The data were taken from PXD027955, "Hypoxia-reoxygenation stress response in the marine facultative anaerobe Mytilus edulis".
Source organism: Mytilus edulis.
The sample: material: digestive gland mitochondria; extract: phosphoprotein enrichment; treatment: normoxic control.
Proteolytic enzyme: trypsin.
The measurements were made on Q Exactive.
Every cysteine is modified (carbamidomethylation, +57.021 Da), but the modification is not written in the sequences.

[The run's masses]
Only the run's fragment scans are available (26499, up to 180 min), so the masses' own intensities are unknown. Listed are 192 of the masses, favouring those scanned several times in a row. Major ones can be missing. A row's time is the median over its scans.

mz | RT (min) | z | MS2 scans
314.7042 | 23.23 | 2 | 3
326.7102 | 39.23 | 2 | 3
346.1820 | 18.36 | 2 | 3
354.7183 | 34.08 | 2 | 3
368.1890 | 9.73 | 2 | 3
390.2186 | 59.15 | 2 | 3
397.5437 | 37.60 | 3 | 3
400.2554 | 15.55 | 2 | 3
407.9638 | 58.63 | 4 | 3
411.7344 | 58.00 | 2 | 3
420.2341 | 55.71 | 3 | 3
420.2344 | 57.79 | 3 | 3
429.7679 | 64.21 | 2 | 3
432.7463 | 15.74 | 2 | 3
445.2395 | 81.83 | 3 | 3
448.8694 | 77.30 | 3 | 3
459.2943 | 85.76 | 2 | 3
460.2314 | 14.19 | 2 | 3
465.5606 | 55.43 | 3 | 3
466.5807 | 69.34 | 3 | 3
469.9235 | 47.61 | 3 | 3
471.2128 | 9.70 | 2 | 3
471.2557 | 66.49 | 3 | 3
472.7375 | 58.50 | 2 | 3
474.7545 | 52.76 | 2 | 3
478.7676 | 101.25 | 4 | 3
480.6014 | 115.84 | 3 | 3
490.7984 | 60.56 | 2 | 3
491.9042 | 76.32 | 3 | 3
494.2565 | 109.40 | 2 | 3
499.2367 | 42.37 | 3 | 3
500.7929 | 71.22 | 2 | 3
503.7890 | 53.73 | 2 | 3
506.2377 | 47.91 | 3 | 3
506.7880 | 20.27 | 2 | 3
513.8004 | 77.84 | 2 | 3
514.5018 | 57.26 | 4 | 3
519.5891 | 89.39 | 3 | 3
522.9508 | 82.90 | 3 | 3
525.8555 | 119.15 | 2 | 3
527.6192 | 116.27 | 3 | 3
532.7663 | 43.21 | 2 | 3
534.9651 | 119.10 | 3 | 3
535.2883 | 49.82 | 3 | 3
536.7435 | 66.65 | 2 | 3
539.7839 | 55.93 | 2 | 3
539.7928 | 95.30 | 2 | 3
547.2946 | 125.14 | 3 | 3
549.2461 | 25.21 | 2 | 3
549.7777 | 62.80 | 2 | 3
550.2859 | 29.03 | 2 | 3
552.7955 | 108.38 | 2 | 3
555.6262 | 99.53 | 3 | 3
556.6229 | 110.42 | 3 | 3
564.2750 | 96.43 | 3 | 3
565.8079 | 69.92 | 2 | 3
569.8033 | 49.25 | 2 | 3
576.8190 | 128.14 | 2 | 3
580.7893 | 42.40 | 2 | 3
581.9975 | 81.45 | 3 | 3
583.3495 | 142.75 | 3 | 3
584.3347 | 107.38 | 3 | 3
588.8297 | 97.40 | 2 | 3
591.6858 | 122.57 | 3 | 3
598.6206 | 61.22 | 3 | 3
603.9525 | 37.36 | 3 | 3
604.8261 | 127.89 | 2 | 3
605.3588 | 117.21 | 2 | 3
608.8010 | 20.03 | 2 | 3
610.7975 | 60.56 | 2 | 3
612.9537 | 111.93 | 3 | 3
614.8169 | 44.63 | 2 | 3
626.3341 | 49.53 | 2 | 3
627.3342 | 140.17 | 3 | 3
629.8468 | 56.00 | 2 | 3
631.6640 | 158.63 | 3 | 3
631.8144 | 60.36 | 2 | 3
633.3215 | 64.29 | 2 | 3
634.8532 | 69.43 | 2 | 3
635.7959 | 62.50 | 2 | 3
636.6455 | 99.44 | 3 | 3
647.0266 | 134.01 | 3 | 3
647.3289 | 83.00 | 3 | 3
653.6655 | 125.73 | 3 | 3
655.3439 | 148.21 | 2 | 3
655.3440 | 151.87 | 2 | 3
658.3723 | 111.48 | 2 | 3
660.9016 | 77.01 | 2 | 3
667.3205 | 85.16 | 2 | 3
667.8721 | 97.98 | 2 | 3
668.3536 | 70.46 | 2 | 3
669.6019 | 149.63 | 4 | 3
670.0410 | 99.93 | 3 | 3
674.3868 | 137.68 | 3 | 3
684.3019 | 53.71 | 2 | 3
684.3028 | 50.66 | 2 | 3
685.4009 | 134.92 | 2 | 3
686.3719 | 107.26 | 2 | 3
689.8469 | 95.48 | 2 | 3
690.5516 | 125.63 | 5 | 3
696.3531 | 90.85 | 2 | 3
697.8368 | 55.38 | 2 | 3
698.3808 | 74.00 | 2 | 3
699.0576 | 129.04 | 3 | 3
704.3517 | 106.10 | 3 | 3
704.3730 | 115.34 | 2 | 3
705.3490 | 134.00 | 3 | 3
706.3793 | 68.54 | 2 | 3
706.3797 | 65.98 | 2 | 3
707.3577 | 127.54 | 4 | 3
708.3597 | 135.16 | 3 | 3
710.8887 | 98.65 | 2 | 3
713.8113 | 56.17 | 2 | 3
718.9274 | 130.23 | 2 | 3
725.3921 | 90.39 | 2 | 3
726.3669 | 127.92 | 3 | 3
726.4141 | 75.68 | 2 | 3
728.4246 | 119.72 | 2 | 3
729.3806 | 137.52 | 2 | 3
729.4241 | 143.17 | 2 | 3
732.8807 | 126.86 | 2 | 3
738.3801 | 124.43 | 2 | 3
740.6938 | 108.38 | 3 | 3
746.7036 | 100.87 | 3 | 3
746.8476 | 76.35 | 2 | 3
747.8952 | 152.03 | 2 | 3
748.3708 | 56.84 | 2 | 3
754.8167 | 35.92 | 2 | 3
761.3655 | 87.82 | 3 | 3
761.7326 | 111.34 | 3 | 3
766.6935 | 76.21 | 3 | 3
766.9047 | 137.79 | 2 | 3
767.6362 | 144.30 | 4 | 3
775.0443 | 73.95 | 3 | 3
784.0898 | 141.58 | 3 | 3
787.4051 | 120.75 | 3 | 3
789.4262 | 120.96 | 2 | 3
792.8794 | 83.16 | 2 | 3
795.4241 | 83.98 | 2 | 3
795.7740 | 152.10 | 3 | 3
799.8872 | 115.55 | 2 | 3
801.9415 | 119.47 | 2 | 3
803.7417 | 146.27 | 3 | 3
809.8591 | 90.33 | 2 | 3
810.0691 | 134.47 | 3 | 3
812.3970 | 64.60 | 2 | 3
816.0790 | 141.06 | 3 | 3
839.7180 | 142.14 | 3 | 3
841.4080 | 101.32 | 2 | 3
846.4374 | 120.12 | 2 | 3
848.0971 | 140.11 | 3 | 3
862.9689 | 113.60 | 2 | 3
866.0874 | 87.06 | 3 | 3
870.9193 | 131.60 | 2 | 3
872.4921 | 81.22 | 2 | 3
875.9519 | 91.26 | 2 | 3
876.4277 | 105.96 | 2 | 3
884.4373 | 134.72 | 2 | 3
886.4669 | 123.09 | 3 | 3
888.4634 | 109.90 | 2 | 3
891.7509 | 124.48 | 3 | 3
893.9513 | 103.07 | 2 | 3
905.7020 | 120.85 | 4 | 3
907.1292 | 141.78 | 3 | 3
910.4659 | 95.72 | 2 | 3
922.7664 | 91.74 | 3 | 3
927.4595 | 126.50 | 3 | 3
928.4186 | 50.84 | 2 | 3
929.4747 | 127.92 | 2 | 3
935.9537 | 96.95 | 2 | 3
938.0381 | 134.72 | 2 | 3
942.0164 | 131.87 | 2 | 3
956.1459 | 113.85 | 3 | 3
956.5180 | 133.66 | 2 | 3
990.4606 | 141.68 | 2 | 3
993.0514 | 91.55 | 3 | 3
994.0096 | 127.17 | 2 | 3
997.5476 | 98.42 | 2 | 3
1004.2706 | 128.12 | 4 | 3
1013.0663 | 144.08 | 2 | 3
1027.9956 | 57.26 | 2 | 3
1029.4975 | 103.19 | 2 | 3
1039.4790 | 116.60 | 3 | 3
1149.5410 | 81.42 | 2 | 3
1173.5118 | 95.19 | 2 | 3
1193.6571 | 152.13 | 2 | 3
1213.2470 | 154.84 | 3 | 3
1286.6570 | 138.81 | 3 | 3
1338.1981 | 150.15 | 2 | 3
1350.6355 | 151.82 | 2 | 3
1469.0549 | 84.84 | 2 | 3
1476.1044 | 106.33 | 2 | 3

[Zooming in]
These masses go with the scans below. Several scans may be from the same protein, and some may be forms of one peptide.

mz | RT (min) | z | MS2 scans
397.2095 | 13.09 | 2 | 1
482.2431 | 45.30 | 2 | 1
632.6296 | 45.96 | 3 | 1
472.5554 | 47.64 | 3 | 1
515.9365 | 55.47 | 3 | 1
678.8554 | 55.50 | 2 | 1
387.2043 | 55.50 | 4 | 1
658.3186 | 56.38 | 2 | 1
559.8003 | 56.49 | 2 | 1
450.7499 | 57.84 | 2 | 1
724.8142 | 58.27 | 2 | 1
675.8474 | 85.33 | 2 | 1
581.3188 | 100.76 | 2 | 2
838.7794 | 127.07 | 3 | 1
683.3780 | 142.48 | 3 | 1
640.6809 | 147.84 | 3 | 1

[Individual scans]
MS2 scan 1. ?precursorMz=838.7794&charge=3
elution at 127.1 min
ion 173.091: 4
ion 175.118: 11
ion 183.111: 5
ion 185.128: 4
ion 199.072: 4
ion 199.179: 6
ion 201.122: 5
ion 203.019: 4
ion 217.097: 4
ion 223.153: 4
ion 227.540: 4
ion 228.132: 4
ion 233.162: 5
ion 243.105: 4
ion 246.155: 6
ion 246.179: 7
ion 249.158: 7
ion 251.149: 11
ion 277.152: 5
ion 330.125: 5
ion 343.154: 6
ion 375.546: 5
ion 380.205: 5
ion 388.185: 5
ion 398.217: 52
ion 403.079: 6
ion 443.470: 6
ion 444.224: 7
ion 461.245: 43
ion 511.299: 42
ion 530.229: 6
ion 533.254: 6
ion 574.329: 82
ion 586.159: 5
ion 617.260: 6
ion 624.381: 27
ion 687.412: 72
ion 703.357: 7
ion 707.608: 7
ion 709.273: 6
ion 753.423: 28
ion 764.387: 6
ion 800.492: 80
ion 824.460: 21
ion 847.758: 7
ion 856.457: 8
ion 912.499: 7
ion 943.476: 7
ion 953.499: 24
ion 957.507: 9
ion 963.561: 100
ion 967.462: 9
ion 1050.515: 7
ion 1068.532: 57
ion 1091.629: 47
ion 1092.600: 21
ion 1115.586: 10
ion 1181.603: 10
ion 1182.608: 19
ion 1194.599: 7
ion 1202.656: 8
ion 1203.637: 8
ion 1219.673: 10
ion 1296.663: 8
Peak assignments: 175.118 -> y1, 246.155 -> y2, 461.245 -> y4, 574.329 -> y5, 687.412 -> y6, 800.492 -> y7, 963.561 -> y8, 1091.629 -> y9, 1219.673 -> y10, 398.217 -> b3, 511.299 -> b4, 624.381 -> b5, 753.423 -> b6, 824.460 -> b7, 953.499 -> b8, 1068.532 -> b9, 1181.603 -> b10, 444.224 -> y4-NH3, 1202.656 -> y10-NH3, 380.205 -> b3-H2O, 1050.515 -> b9-H2O, 703.357 -> b12-H2O 2+, 233.162 -> a2, 173.091 -> int. TA, 223.153 -> int. IH-CO, 228.132 -> int. LN, 249.158 -> int. YL-CO, 251.149 -> int. IH, 277.152 -> int. YL
Leading candidate: FIHLLEAEDLNQQYLILNTAR (almost certain)

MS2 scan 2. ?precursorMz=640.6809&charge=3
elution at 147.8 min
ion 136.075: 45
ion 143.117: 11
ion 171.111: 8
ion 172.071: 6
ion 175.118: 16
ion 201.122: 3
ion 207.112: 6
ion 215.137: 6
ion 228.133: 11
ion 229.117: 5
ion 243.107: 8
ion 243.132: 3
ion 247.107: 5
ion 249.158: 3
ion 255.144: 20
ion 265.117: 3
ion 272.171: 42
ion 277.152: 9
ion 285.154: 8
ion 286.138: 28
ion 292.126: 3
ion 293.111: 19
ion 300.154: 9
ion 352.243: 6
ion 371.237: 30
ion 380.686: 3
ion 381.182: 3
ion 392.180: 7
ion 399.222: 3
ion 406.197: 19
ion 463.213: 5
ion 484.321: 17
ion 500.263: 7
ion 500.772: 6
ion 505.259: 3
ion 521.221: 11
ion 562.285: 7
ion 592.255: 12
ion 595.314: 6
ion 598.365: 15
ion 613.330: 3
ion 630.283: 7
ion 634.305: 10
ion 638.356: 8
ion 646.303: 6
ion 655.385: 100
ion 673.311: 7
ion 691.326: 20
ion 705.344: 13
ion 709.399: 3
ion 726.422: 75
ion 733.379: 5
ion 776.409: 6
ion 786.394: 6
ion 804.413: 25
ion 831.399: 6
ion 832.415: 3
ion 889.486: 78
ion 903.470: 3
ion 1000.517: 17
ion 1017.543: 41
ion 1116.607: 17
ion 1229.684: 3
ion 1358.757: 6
Peak assignments: 175.118 -> y1, 272.171 -> y2, 371.237 -> y3, 484.321 -> y4, 598.365 -> y5, 655.385 -> y6, 726.422 -> y7, 889.486 -> y8, 1017.543 -> y9, 1116.607 -> y10, 1229.684 -> y11, 171.111 -> b2, 286.138 -> b3, 399.222 -> b4, 562.285 -> b5, 691.326 -> b6, 804.413 -> b7, 903.470 -> b8, 255.144 -> y2-NH3, 638.356 -> y6-NH3, 709.399 -> y7-NH3, 1000.517 -> y9-NH3, 673.311 -> b6-H2O, 786.394 -> b7-H2O, 143.117 -> a2, 172.071 -> int. GN, 201.122 -> int. DL-CO, 215.137 -> int. EL-CO, 228.133 -> int. VQ, 229.117 -> int. DL, 243.107 -> int. AGN, 243.132 -> int. EL, 249.158 -> int. LY-CO, 265.117 -> int. YE-CO, 277.152 -> int. LY, 285.154 -> int. GNI, 292.126 -> int. QY, 293.111 -> int. YE, 300.154 -> int. ADL, 392.180 -> int. DLY, 406.197 -> int. LYE, 463.213 -> int. ADLY, 521.221 -> int. DLYE, 136.075 -> imm(Y)
Leading candidate: VADLYELVQYAGNIVPR (almost certain)

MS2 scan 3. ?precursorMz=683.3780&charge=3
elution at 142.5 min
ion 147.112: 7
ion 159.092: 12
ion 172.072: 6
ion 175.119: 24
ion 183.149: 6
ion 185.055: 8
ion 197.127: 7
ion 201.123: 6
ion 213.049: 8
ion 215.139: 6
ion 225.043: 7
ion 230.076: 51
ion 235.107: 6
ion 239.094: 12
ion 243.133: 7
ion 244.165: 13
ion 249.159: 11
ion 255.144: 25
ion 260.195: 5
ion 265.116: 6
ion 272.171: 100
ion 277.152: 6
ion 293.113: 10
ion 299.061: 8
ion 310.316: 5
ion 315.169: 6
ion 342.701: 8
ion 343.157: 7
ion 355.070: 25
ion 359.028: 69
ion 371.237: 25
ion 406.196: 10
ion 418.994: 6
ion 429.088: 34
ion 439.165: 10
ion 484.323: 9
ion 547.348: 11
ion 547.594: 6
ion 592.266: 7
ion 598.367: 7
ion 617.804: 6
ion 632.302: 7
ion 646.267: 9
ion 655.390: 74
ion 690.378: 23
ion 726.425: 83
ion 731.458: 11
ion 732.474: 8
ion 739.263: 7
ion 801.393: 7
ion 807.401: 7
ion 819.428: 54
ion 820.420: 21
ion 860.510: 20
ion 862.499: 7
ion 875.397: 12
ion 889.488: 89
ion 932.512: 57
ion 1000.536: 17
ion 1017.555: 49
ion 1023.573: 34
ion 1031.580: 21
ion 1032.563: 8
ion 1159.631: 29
Relative to scan 2, the neutral mass is about 128.09 Da heavier. Shared peaks include that scan's y2, y3, y4, y5, y6, y7, y8 and y9. Moved by the same mass: that scan's b5 to 690.378 (b6 here), b6 to 819.428 (b7 here), b7 to 932.512 (b8 here), b8 to 1031.580 (b9 here).
Peak assignments: 175.119 -> y1, 272.171 -> y2, 371.237 -> y3, 484.323 -> y4, 598.367 -> y5, 655.390 -> y6, 726.425 -> y7, 889.488 -> y8, 1017.555 -> y9, 690.378 -> b6, 819.428 -> b7, 932.512 -> b8, 1031.580 -> b9, 1159.631 -> b10, 255.144 -> y2-NH3, 1000.536 -> y9-NH3, 172.072 -> int. GN, 197.127 -> int. VP, 215.139 -> int. EL-CO, 235.107 -> int. YA, 243.133 -> int. EL, 249.159 -> int. LY-CO, 265.116 -> int. YE-CO, 277.152 -> int. LY, 293.113 -> int. YE, 406.196 -> int. LYE
Leading candidate: KVADLYELVQYAGNIVPR (almost certain)

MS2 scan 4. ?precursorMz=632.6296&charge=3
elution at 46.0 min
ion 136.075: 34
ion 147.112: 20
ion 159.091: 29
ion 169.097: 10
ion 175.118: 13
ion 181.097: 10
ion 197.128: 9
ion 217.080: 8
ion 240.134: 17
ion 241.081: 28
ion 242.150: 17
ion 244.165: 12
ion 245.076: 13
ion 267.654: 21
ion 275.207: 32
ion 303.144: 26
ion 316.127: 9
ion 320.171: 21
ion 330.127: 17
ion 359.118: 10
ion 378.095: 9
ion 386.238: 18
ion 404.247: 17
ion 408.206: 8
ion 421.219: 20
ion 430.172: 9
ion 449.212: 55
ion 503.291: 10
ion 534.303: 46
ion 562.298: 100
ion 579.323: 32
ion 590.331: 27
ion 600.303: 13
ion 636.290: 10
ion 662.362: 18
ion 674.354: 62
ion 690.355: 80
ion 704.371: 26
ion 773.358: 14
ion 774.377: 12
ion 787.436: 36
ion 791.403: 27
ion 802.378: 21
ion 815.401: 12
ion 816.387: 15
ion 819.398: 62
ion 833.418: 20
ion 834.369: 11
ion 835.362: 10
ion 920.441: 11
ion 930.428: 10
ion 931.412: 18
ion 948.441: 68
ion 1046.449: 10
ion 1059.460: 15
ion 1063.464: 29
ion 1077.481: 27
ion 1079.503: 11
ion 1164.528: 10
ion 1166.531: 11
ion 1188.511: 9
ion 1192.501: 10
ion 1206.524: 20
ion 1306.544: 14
Peak assignments: 147.112 -> y1, 275.207 -> y2, 404.247 -> y3, 590.331 -> y4, 704.371 -> y5, 833.418 -> y6, 1077.481 -> y8, 1206.524 -> y9, 320.171 -> b2, 449.212 -> b3, 562.298 -> b4, 690.355 -> b5, 819.398 -> b6, 948.441 -> b7, 1063.464 -> b8, 1192.501 -> b9, 1306.544 -> b10, 386.238 -> y3-H2O, 815.401 -> y6-H2O, 816.387 -> y6-NH3, 408.206 -> y6-H2O 2+, 1188.511 -> y9-H2O, 303.144 -> b2-NH3, 802.378 -> b6-NH3, 930.428 -> b7-H2O, 931.412 -> b7-NH3, 1046.449 -> b8-NH3, 421.219 -> a3, 534.303 -> a4, 662.362 -> a5, 791.403 -> a6, 920.441 -> a7, 217.080 -> int. ED-CO, 242.150 -> int. IQ, 245.076 -> int. ED, 316.127 -> int. WE, 359.118 -> int. DEN, 430.172 -> int. ENW, 136.075 -> imm(Y), 159.091 -> imm(W)
Leading candidate: YREIQEEDENWEKK (almost certain)

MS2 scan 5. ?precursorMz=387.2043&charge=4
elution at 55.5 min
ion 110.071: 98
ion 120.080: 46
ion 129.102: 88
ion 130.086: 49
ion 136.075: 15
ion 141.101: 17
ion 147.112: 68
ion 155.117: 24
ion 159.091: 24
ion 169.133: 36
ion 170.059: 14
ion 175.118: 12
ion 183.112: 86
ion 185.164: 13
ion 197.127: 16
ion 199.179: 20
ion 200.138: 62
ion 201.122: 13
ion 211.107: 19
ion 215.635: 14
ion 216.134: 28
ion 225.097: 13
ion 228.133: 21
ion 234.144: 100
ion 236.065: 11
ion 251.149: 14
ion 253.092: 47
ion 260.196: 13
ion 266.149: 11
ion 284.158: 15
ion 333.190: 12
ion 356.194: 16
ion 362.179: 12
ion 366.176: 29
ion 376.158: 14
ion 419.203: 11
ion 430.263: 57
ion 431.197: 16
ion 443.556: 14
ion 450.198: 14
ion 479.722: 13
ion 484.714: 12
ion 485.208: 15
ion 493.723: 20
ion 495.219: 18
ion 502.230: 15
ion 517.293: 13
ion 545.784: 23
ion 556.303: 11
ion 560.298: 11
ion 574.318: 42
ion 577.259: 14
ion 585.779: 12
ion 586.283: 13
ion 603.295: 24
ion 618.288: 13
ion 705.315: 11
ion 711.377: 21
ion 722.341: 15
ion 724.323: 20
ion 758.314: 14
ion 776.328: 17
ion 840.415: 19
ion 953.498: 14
Peak assignments: 147.112 -> y1, 234.144 -> y2, 430.263 -> y4, 215.635 -> y4 2+, 517.293 -> y5, 574.318 -> y6, 711.377 -> y7, 356.194 -> y7 2+, 840.415 -> y8, 953.498 -> y9, 545.784 -> y10 2+, 603.295 -> y11 2+, 228.133 -> b2, 129.102 -> y1-H2O, 130.086 -> y1-NH3, 216.134 -> y2-H2O, 556.303 -> y6-H2O, 211.107 -> b2-NH3, 200.138 -> a2, 169.133 -> int. PV-CO, 197.127 -> int. PV, 225.097 -> int. DH-CO, 251.149 -> int. HL, 253.092 -> int. DH, 266.149 -> int. SPV-H2O, 284.158 -> int. SPV, 366.176 -> int. LDH, 495.219 -> int. DHLE, 110.071 -> imm(H)
Leading candidate: LNLDHLEHGSPVSK (almost certain)

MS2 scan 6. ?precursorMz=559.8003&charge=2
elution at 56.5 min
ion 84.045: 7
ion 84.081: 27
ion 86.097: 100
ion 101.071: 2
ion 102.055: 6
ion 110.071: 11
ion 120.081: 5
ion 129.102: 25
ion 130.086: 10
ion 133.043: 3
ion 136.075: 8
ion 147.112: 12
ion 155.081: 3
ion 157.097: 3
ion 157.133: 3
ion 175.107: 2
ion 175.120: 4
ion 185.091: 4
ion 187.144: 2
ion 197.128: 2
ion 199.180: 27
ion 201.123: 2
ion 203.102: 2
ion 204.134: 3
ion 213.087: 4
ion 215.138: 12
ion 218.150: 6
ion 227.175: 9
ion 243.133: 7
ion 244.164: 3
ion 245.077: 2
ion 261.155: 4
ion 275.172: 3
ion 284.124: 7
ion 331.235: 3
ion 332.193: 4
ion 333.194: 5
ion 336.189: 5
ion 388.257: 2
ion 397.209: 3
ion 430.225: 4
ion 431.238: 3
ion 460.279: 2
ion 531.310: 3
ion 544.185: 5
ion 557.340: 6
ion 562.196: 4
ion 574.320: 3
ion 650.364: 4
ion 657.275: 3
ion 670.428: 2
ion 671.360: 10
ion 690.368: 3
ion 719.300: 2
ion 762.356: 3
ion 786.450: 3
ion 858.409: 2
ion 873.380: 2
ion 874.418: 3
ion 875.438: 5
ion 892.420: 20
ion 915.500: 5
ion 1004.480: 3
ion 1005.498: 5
Peak assignments: 147.112 -> y1, 218.150 -> y2, 331.235 -> y3, 690.368 -> y6, 892.420 -> y8, 1005.498 -> y9, 227.175 -> b2, 129.102 -> y1-H2O, 130.086 -> y1-NH3, 201.123 -> y2-NH3, 874.418 -> y8-H2O, 199.180 -> a2, 187.144 -> int. TI-CO, 197.128 -> int. TI-H2O, 215.138 -> int. TI, 245.077 -> int. DE, 84.045 -> imm(E-H2O), 84.081 -> imm(K-NH3), 86.097 -> imm(L/I), 102.055 -> imm(E)
Leading candidate: ILSDEETIAK (almost certain)
Looks chimeric with: KTEEACATLPGELAGK (3+, m/z 558.95): 204.134 -> y2, 275.172 -> y3, 388.257 -> y4, 574.320 -> y6, 719.300 -> b6

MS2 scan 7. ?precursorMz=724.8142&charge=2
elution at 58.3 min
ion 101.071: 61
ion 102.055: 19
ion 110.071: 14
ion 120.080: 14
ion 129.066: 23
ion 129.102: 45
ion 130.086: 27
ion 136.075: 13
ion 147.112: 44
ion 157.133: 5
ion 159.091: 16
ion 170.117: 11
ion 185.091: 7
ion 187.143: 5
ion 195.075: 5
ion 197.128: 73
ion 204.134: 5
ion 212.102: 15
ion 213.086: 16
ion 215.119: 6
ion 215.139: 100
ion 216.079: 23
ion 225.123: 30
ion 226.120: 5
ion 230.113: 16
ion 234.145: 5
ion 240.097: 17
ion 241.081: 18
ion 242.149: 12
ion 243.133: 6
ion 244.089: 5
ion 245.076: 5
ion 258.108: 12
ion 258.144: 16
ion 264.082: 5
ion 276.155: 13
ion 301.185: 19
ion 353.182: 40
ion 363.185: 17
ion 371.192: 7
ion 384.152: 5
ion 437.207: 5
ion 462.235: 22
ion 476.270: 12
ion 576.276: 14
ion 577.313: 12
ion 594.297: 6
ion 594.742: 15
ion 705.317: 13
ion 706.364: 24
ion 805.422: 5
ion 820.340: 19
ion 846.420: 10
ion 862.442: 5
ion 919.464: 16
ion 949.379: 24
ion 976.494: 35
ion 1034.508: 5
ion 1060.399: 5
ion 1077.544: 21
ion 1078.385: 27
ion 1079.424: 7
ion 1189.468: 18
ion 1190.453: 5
Peak assignments: 147.112 -> y1, 276.155 -> y2, 462.235 -> y3, 576.276 -> y4, 705.317 -> y5, 820.340 -> y6, 949.379 -> y7, 243.133 -> b2, 371.192 -> b3, 129.102 -> y1-H2O, 130.086 -> y1-NH3, 258.144 -> y2-H2O, 1189.468 -> y9-NH3, 594.742 -> y9-H2O 2+, 225.123 -> b2-H2O, 353.182 -> b3-H2O, 102.055 -> a1, 215.139 -> a2, 101.071 -> imm(Q), 159.091 -> imm(W)
Leading candidate: EIQEEDENWEK (almost certain)
Looks chimeric with: EIQTGGGVETLSEK (2+, m/z 724.37): 363.185 -> y3, 476.270 -> y4, 577.313 -> y5, 706.364 -> y6, 805.422 -> y7, 919.464 -> y9, 976.494 -> y10, 1077.544 -> y11

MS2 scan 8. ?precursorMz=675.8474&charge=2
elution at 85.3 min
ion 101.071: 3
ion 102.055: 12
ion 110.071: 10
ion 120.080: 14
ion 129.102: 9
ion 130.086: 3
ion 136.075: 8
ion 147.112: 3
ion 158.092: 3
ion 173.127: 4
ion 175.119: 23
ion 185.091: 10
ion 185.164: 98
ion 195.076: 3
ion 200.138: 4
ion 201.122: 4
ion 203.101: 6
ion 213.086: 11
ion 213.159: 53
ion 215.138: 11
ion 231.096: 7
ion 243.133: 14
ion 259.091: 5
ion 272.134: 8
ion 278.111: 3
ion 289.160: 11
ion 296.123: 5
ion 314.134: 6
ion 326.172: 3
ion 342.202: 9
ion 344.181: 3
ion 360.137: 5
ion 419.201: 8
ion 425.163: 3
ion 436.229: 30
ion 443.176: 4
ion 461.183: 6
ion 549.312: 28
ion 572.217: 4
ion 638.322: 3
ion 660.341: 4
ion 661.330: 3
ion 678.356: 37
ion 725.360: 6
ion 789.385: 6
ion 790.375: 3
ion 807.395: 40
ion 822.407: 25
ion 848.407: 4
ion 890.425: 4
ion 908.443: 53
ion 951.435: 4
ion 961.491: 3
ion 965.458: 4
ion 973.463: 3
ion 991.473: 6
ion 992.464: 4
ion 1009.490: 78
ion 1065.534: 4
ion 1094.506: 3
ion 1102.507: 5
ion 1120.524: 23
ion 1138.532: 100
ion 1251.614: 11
Peak assignments: 175.119 -> y1, 289.160 -> y2, 436.229 -> y3, 549.312 -> y4, 678.356 -> y5, 807.395 -> y6, 908.443 -> y7, 1009.490 -> y8, 1138.532 -> y9, 1251.614 -> y10, 213.159 -> b2, 342.202 -> b3, 158.092 -> y1-NH3, 272.134 -> y2-NH3, 419.201 -> y3-NH3, 660.341 -> y5-H2O, 661.330 -> y5-NH3, 789.385 -> y6-H2O, 790.375 -> y6-NH3, 890.425 -> y7-H2O, 991.473 -> y8-H2O, 992.464 -> y8-NH3, 1120.524 -> y9-H2O, 185.164 -> a2, 185.091 -> int. TT-H2O, 203.101 -> int. TT, 213.086 -> int. ET-H2O, 215.138 -> int. LE-CO, 231.096 -> int. ET, 243.133 -> int. LE, 259.091 -> int. EE, 326.172 -> int. LET-H2O, 344.181 -> int. LET, 360.137 -> int. TEE, 461.183 -> int. ETTE, 102.055 -> imm(E), 120.080 -> imm(F)
Leading candidate: VLETTEEIFNR (almost certain)

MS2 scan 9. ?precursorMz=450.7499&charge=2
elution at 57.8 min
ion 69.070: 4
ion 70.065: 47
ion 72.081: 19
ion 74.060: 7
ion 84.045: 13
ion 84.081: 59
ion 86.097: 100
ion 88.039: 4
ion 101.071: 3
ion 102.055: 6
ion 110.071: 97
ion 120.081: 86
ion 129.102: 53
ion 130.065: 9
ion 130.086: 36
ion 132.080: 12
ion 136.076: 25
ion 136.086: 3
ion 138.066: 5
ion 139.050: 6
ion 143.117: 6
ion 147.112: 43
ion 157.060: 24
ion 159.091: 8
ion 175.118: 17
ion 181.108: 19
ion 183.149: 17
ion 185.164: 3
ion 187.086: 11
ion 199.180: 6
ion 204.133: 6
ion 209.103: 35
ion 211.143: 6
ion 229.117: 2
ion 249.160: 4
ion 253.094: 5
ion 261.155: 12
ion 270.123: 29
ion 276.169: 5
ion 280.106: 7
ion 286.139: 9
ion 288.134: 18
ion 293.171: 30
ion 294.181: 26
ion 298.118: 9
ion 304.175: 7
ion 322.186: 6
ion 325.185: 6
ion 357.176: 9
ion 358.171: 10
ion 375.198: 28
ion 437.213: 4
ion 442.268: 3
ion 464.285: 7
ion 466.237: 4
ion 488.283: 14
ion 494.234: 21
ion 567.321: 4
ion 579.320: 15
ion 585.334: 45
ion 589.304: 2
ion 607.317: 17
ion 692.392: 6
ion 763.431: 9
Peak assignments: 147.112 -> y1, 294.181 -> y2, 763.431 -> y6, 253.094 -> b2, 494.234 -> b4, 607.317 -> b5, 129.102 -> y1-H2O, 130.086 -> y1-NH3, 276.169 -> y2-H2O, 589.304 -> b5-H2O, 466.237 -> a4, 579.320 -> a5, 357.176 -> int. DQI, 84.045 -> imm(Q-NH3), 84.081 -> imm(K-NH3), 86.097 -> imm(L/I), 88.039 -> imm(D), 101.071 -> imm(Q), 110.071 -> imm(H), 120.081 -> imm(F)
Leading candidate: HDQIIFK (more likely than not)

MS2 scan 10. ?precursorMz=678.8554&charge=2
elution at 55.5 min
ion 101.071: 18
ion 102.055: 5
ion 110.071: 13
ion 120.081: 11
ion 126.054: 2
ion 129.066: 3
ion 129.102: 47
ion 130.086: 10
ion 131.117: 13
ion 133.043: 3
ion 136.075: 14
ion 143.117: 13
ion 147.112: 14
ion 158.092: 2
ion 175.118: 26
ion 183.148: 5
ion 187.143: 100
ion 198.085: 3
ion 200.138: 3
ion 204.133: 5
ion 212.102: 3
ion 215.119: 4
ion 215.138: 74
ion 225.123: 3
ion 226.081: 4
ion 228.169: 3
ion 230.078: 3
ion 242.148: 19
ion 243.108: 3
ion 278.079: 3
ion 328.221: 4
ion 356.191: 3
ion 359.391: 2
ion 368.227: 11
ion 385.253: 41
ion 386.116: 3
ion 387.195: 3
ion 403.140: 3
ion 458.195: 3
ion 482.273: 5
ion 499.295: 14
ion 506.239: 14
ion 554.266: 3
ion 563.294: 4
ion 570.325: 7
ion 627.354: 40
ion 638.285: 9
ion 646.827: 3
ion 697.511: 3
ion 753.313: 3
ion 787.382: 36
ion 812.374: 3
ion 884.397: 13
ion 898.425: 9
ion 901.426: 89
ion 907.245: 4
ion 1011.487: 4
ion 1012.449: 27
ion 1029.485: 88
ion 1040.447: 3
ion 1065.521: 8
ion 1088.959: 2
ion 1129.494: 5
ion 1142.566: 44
Peak assignments: 175.118 -> y1, 385.253 -> y3, 499.295 -> y4, 627.354 -> y6, 901.426 -> y8, 1029.485 -> y9, 1142.566 -> y10, 215.138 -> b2, 328.221 -> b3, 570.325 -> b5, 158.092 -> y1-NH3, 368.227 -> y3-NH3, 482.273 -> y4-NH3, 884.397 -> y8-NH3, 1012.449 -> y9-NH3, 187.143 -> a2, 129.066 -> int. GA, 212.102 -> int. NP, 242.148 -> int. IQ, 243.108 -> int. QN, 356.191 -> int. IQN, 403.140 -> int. QNC, 101.071 -> imm(Q), 133.043 -> imm(C(cam))
Leading candidate: TLIQNCGANPIR (almost certain)

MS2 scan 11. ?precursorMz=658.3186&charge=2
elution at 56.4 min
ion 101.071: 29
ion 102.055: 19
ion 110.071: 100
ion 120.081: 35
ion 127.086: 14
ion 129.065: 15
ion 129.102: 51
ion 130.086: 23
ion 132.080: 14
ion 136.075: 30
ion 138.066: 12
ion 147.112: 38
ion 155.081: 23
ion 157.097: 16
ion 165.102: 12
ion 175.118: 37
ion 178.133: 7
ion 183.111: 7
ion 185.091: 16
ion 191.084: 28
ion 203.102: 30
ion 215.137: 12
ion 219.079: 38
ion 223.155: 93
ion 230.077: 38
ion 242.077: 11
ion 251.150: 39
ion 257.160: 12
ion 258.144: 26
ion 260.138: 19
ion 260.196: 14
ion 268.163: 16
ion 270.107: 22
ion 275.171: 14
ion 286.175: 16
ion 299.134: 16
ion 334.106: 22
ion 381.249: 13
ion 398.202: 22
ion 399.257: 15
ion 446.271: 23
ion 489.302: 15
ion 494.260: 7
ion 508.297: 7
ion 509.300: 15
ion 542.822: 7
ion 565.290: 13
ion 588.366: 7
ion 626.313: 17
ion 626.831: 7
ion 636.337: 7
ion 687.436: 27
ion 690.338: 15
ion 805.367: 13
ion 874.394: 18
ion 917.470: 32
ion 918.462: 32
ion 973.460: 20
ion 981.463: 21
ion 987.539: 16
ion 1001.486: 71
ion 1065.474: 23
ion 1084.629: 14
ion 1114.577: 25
Peak assignments: 175.118 -> y1, 446.271 -> y4, 690.338 -> y6, 805.367 -> y7, 251.150 -> b2, 1001.486 -> y9-CH4SO, 1114.577 -> y10-CH4SO, 223.155 -> a2, 102.055 -> imm(E), 110.071 -> imm(H)
Leading candidate: HIM[Oxidation]IDEDLSAR (almost certain)

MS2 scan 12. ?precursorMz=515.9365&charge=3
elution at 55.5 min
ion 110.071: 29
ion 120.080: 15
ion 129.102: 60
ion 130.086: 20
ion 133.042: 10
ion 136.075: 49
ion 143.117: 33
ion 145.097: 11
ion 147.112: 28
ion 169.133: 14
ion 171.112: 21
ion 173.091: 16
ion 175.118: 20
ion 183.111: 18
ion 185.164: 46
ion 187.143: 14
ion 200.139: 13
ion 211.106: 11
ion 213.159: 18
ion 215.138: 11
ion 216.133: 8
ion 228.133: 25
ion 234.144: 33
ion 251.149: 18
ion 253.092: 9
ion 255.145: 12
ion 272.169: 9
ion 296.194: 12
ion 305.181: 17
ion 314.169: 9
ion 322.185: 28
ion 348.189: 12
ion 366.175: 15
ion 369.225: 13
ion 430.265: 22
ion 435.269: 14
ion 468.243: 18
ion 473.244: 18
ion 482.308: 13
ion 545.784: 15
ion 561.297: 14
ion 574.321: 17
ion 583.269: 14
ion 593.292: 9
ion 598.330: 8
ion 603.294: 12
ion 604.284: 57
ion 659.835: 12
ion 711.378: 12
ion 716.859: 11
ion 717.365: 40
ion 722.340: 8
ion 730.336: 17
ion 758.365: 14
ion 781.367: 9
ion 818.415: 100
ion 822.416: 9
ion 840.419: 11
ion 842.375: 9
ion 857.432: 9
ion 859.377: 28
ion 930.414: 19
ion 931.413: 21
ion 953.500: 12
The same neutral mass as scan 5, in a different charge state and at about the same time. The peaks in common include scan 5's y2, y4, y6, y7, y8, y9, y10 2+ and y11 2+.
Peak assignments: 147.112 -> y1, 234.144 -> y2, 430.265 -> y4, 574.321 -> y6, 711.378 -> y7, 840.419 -> y8, 953.500 -> y9, 545.784 -> y10 2+, 603.294 -> y11 2+, 659.835 -> y12 2+, 716.859 -> y13 2+, 228.133 -> b2, 129.102 -> y1-H2O, 130.086 -> y1-NH3, 216.133 -> y2-H2O, 822.416 -> y8-H2O, 468.243 -> y9-H2O 2+, 211.106 -> b2-NH3, 200.139 -> a2, 366.175 -> int. LDH, 110.071 -> imm(H)
Leading candidate: LNLDHLEHGSPVSK (almost certain)
Looks chimeric with: VAEFDYSAK (2+, m/z 515.25): 171.112 -> b2, 305.181 -> y3, 583.269 -> y5, 730.336 -> y6, 859.377 -> y7, 930.414 -> y8

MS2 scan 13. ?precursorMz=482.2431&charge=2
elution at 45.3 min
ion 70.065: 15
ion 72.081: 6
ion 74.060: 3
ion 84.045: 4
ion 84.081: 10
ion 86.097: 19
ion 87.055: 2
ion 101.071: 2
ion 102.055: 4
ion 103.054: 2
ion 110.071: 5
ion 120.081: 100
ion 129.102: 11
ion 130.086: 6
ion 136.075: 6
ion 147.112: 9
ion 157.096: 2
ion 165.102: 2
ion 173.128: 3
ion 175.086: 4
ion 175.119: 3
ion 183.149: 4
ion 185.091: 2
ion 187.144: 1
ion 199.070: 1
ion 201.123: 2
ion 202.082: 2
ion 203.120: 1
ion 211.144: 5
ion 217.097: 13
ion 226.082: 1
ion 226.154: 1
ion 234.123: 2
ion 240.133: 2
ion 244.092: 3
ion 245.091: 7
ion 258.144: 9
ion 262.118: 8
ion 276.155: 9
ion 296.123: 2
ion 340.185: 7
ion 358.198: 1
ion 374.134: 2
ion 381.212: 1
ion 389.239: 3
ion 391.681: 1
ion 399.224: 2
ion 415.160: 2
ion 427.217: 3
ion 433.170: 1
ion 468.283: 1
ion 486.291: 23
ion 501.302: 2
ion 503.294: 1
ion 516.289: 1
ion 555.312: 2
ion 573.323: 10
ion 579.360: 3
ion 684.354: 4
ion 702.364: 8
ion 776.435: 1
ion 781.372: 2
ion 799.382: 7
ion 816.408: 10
Peak assignments: 147.112 -> y1, 276.155 -> y2, 389.239 -> y3, 486.291 -> y4, 573.323 -> y5, 702.364 -> y6, 816.408 -> y7, 262.118 -> b2, 129.102 -> y1-H2O, 130.086 -> y1-NH3, 258.144 -> y2-H2O, 468.283 -> y4-H2O, 555.312 -> y5-H2O, 684.354 -> y6-H2O, 799.382 -> y7-NH3, 245.091 -> b2-NH3, 374.134 -> b3-NH3, 234.123 -> a2, 157.096 -> int. SP-CO, 183.149 -> int. PL-CO, 185.091 -> int. SP, 211.144 -> int. PL, 226.082 -> int. NE-H2O, 244.092 -> int. NE, 340.185 -> int. PLE, 427.217 -> int. ESPL, 70.065 -> imm(P), 84.045 -> imm(E-H2O), 84.081 -> imm(K-NH3), 86.097 -> imm(L/I), 87.055 -> imm(N), 102.055 -> imm(E), 120.081 -> imm(F)
Leading candidate: FNESPLEK (almost certain)

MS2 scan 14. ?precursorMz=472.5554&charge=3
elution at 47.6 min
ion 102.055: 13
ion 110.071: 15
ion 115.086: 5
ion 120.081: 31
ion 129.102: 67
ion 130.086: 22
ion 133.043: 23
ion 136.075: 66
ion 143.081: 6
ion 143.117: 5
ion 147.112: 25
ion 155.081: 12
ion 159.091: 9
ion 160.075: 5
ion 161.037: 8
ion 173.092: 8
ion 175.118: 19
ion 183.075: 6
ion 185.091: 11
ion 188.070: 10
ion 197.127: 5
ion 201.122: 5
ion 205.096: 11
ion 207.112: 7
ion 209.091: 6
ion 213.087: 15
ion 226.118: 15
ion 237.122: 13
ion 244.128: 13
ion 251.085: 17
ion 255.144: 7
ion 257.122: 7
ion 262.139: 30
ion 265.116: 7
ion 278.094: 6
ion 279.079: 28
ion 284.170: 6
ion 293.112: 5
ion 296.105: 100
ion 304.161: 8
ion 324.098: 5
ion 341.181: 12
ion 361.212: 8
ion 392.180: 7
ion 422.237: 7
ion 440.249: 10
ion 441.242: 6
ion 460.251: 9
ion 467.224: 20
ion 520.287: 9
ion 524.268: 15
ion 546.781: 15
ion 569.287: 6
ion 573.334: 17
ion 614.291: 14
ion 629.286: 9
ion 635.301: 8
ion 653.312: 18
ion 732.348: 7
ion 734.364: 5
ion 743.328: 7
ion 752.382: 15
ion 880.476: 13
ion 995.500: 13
Peak assignments: 147.112 -> y1, 262.139 -> y2, 524.268 -> y4, 653.312 -> y5, 752.382 -> y6, 880.476 -> y7, 995.500 -> y8, 546.781 -> y9 2+, 324.098 -> b2, 129.102 -> y1-H2O, 130.086 -> y1-NH3, 244.128 -> y2-H2O, 635.301 -> y5-H2O, 734.364 -> y6-H2O, 133.043 -> a1, 296.105 -> a2, 185.091 -> int. PD-CO, 213.087 -> int. PD, 265.116 -> int. EY-CO, 293.112 -> int. EY, 341.181 -> int. PDK, 392.180 -> int. VEY, 440.249 -> int. PDKV, 569.287 -> int. PDKVE, 102.055 -> imm(E), 136.075 -> imm(Y)
Leading candidate: CYPDKVEYVDK (almost certain)

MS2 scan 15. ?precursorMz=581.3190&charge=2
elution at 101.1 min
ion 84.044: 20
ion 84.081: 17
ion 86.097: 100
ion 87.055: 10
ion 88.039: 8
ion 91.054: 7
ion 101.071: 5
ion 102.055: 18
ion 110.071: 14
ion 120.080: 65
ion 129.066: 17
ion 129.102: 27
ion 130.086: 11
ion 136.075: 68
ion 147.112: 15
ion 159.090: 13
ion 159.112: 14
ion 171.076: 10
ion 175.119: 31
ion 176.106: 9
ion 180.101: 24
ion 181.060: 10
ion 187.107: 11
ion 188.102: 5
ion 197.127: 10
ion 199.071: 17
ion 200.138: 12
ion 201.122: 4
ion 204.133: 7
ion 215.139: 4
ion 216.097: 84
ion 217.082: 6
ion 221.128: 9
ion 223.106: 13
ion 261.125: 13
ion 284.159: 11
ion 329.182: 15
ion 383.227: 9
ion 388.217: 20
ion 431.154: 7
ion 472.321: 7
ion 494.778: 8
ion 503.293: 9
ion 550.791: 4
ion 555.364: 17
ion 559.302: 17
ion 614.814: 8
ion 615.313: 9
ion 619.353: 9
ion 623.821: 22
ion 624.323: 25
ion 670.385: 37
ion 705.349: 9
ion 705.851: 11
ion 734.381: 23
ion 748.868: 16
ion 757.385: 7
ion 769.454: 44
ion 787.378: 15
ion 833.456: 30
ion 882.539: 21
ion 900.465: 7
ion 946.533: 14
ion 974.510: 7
Peak assignments: 175.119 -> y1, 472.321 -> y4, 619.353 -> y5, 734.381 -> y6, 833.456 -> y7, 946.533 -> y8, 216.097 -> b2, 329.182 -> b3, 670.385 -> y6-CH4SO, 769.454 -> y7-CH4SO, 882.539 -> y8-CH4SO, 199.071 -> b2-NH3, 188.102 -> a2, 86.097 -> imm(L/I), 87.055 -> imm(N), 88.039 -> imm(D)
Leading candidate: TNIVDM[Oxidation]LIAR (almost certain)

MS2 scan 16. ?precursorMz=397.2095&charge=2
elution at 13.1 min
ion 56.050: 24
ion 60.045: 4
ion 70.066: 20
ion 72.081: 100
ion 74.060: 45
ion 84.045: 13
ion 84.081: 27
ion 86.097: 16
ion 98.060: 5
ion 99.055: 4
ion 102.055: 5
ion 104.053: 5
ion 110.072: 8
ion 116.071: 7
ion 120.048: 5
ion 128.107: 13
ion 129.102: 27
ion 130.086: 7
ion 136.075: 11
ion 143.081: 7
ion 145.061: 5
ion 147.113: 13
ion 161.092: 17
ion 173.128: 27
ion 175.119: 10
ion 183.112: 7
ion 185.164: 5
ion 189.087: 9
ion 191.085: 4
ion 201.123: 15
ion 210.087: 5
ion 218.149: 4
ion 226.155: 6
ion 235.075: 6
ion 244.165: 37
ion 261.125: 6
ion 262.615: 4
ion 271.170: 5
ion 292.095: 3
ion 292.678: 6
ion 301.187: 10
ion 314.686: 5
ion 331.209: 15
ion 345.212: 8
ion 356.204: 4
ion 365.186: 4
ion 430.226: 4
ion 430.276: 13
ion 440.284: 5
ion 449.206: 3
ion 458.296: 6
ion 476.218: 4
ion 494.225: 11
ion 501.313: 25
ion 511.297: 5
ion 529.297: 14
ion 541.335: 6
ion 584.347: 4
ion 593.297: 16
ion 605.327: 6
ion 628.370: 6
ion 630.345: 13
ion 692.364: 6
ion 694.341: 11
Peak assignments: 147.113 -> y1, 244.165 -> y2, 345.212 -> y3, 458.296 -> y4, 605.327 -> y5, 692.364 -> y6, 189.087 -> b2, 449.206 -> b4, 129.102 -> y1-H2O, 130.086 -> y1-NH3, 226.155 -> y2-H2O, 440.284 -> y4-H2O, 541.335 -> y5-CH4SO, 628.370 -> y6-CH4SO, 74.060 -> a1, 161.092 -> a2, 60.045 -> imm(S), 70.066 -> imm(P), 84.081 -> imm(K-NH3), 86.097 -> imm(L/I), 104.053 -> imm(M)
Leading candidate: TSM[Oxidation]LTPK (almost certain)

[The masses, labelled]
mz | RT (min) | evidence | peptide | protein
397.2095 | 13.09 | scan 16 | TSM[Oxidation]LTPK | Vacuolar protein sorting-associated protein 35 (A0A8S3QNE7)
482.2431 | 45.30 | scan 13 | FNESPLEK | ILK (A0A8S3V1Y2)
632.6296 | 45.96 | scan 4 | YREIQEEDENWEKK | Vacuolar protein sorting-associated protein 35 (A0A8S3QNE7)
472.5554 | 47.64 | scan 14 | CYPDKVEYVDK | Vacuolar protein sorting-associated protein 35 (A0A8S3QNE7)
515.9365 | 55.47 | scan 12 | LNLDHLEHGSPVSK | Vacuolar protein sorting-associated protein 35 (A0A8S3QNE7)
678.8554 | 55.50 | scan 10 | TLIQNCGANPIR | T-complex protein 1 subunit gamma (A0A8S3USK8)
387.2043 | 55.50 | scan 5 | LNLDHLEHGSPVSK | Vacuolar protein sorting-associated protein 35 (A0A8S3QNE7)
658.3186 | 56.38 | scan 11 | HIM[Oxidation]IDEDLSAR | ILK (A0A8S3V1Y2)
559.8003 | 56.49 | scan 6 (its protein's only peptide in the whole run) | ILSDEETIAK | Ig-like domain-containing protein (A0A8S3QVS5) (rests on one peptide)
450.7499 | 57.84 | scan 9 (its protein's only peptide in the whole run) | HDQIIFK (uncertain) | Uncharacterized protein (A0A8S3UNC9), if the peptide is right (rests on one peptide)
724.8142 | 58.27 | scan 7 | EIQEEDENWEK | Vacuolar protein sorting-associated protein 35 (A0A8S3QNE7)
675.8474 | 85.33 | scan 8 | VLETTEEIFNR | Vacuolar protein sorting-associated protein 35 (A0A8S3QNE7)
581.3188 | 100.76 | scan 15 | TNIVDM[Oxidation]LIAR | ILK (A0A8S3V1Y2)
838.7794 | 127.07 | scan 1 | FIHLLEAEDLNQQYLILNTAR | Vacuolar protein sorting-associated protein 35 (A0A8S3QNE7)
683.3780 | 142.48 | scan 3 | KVADLYELVQYAGNIVPR | Vacuolar protein sorting-associated protein 35 (A0A8S3QNE7)
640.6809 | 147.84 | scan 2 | VADLYELVQYAGNIVPR | Vacuolar protein sorting-associated protein 35 (A0A8S3QNE7)

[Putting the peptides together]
- Scans 1, 2, 3, 4, 5, 7, 8, 12, 14 and 16: 9 peptides of Vacuolar protein sorting-associated protein 35 (MEDL_10912, A0A8S3QNE7). These scans cover residues 57-63, 92-109, 365-400, 498-518 and 547-560 of its 799 residues.
- Scans 11, 13 and 15: 3 peptides of ILK (MEDL_63016, A0A8S3V1Y2). These scans cover residues 47-56, 132-139 and 321-331 of its 417 residues.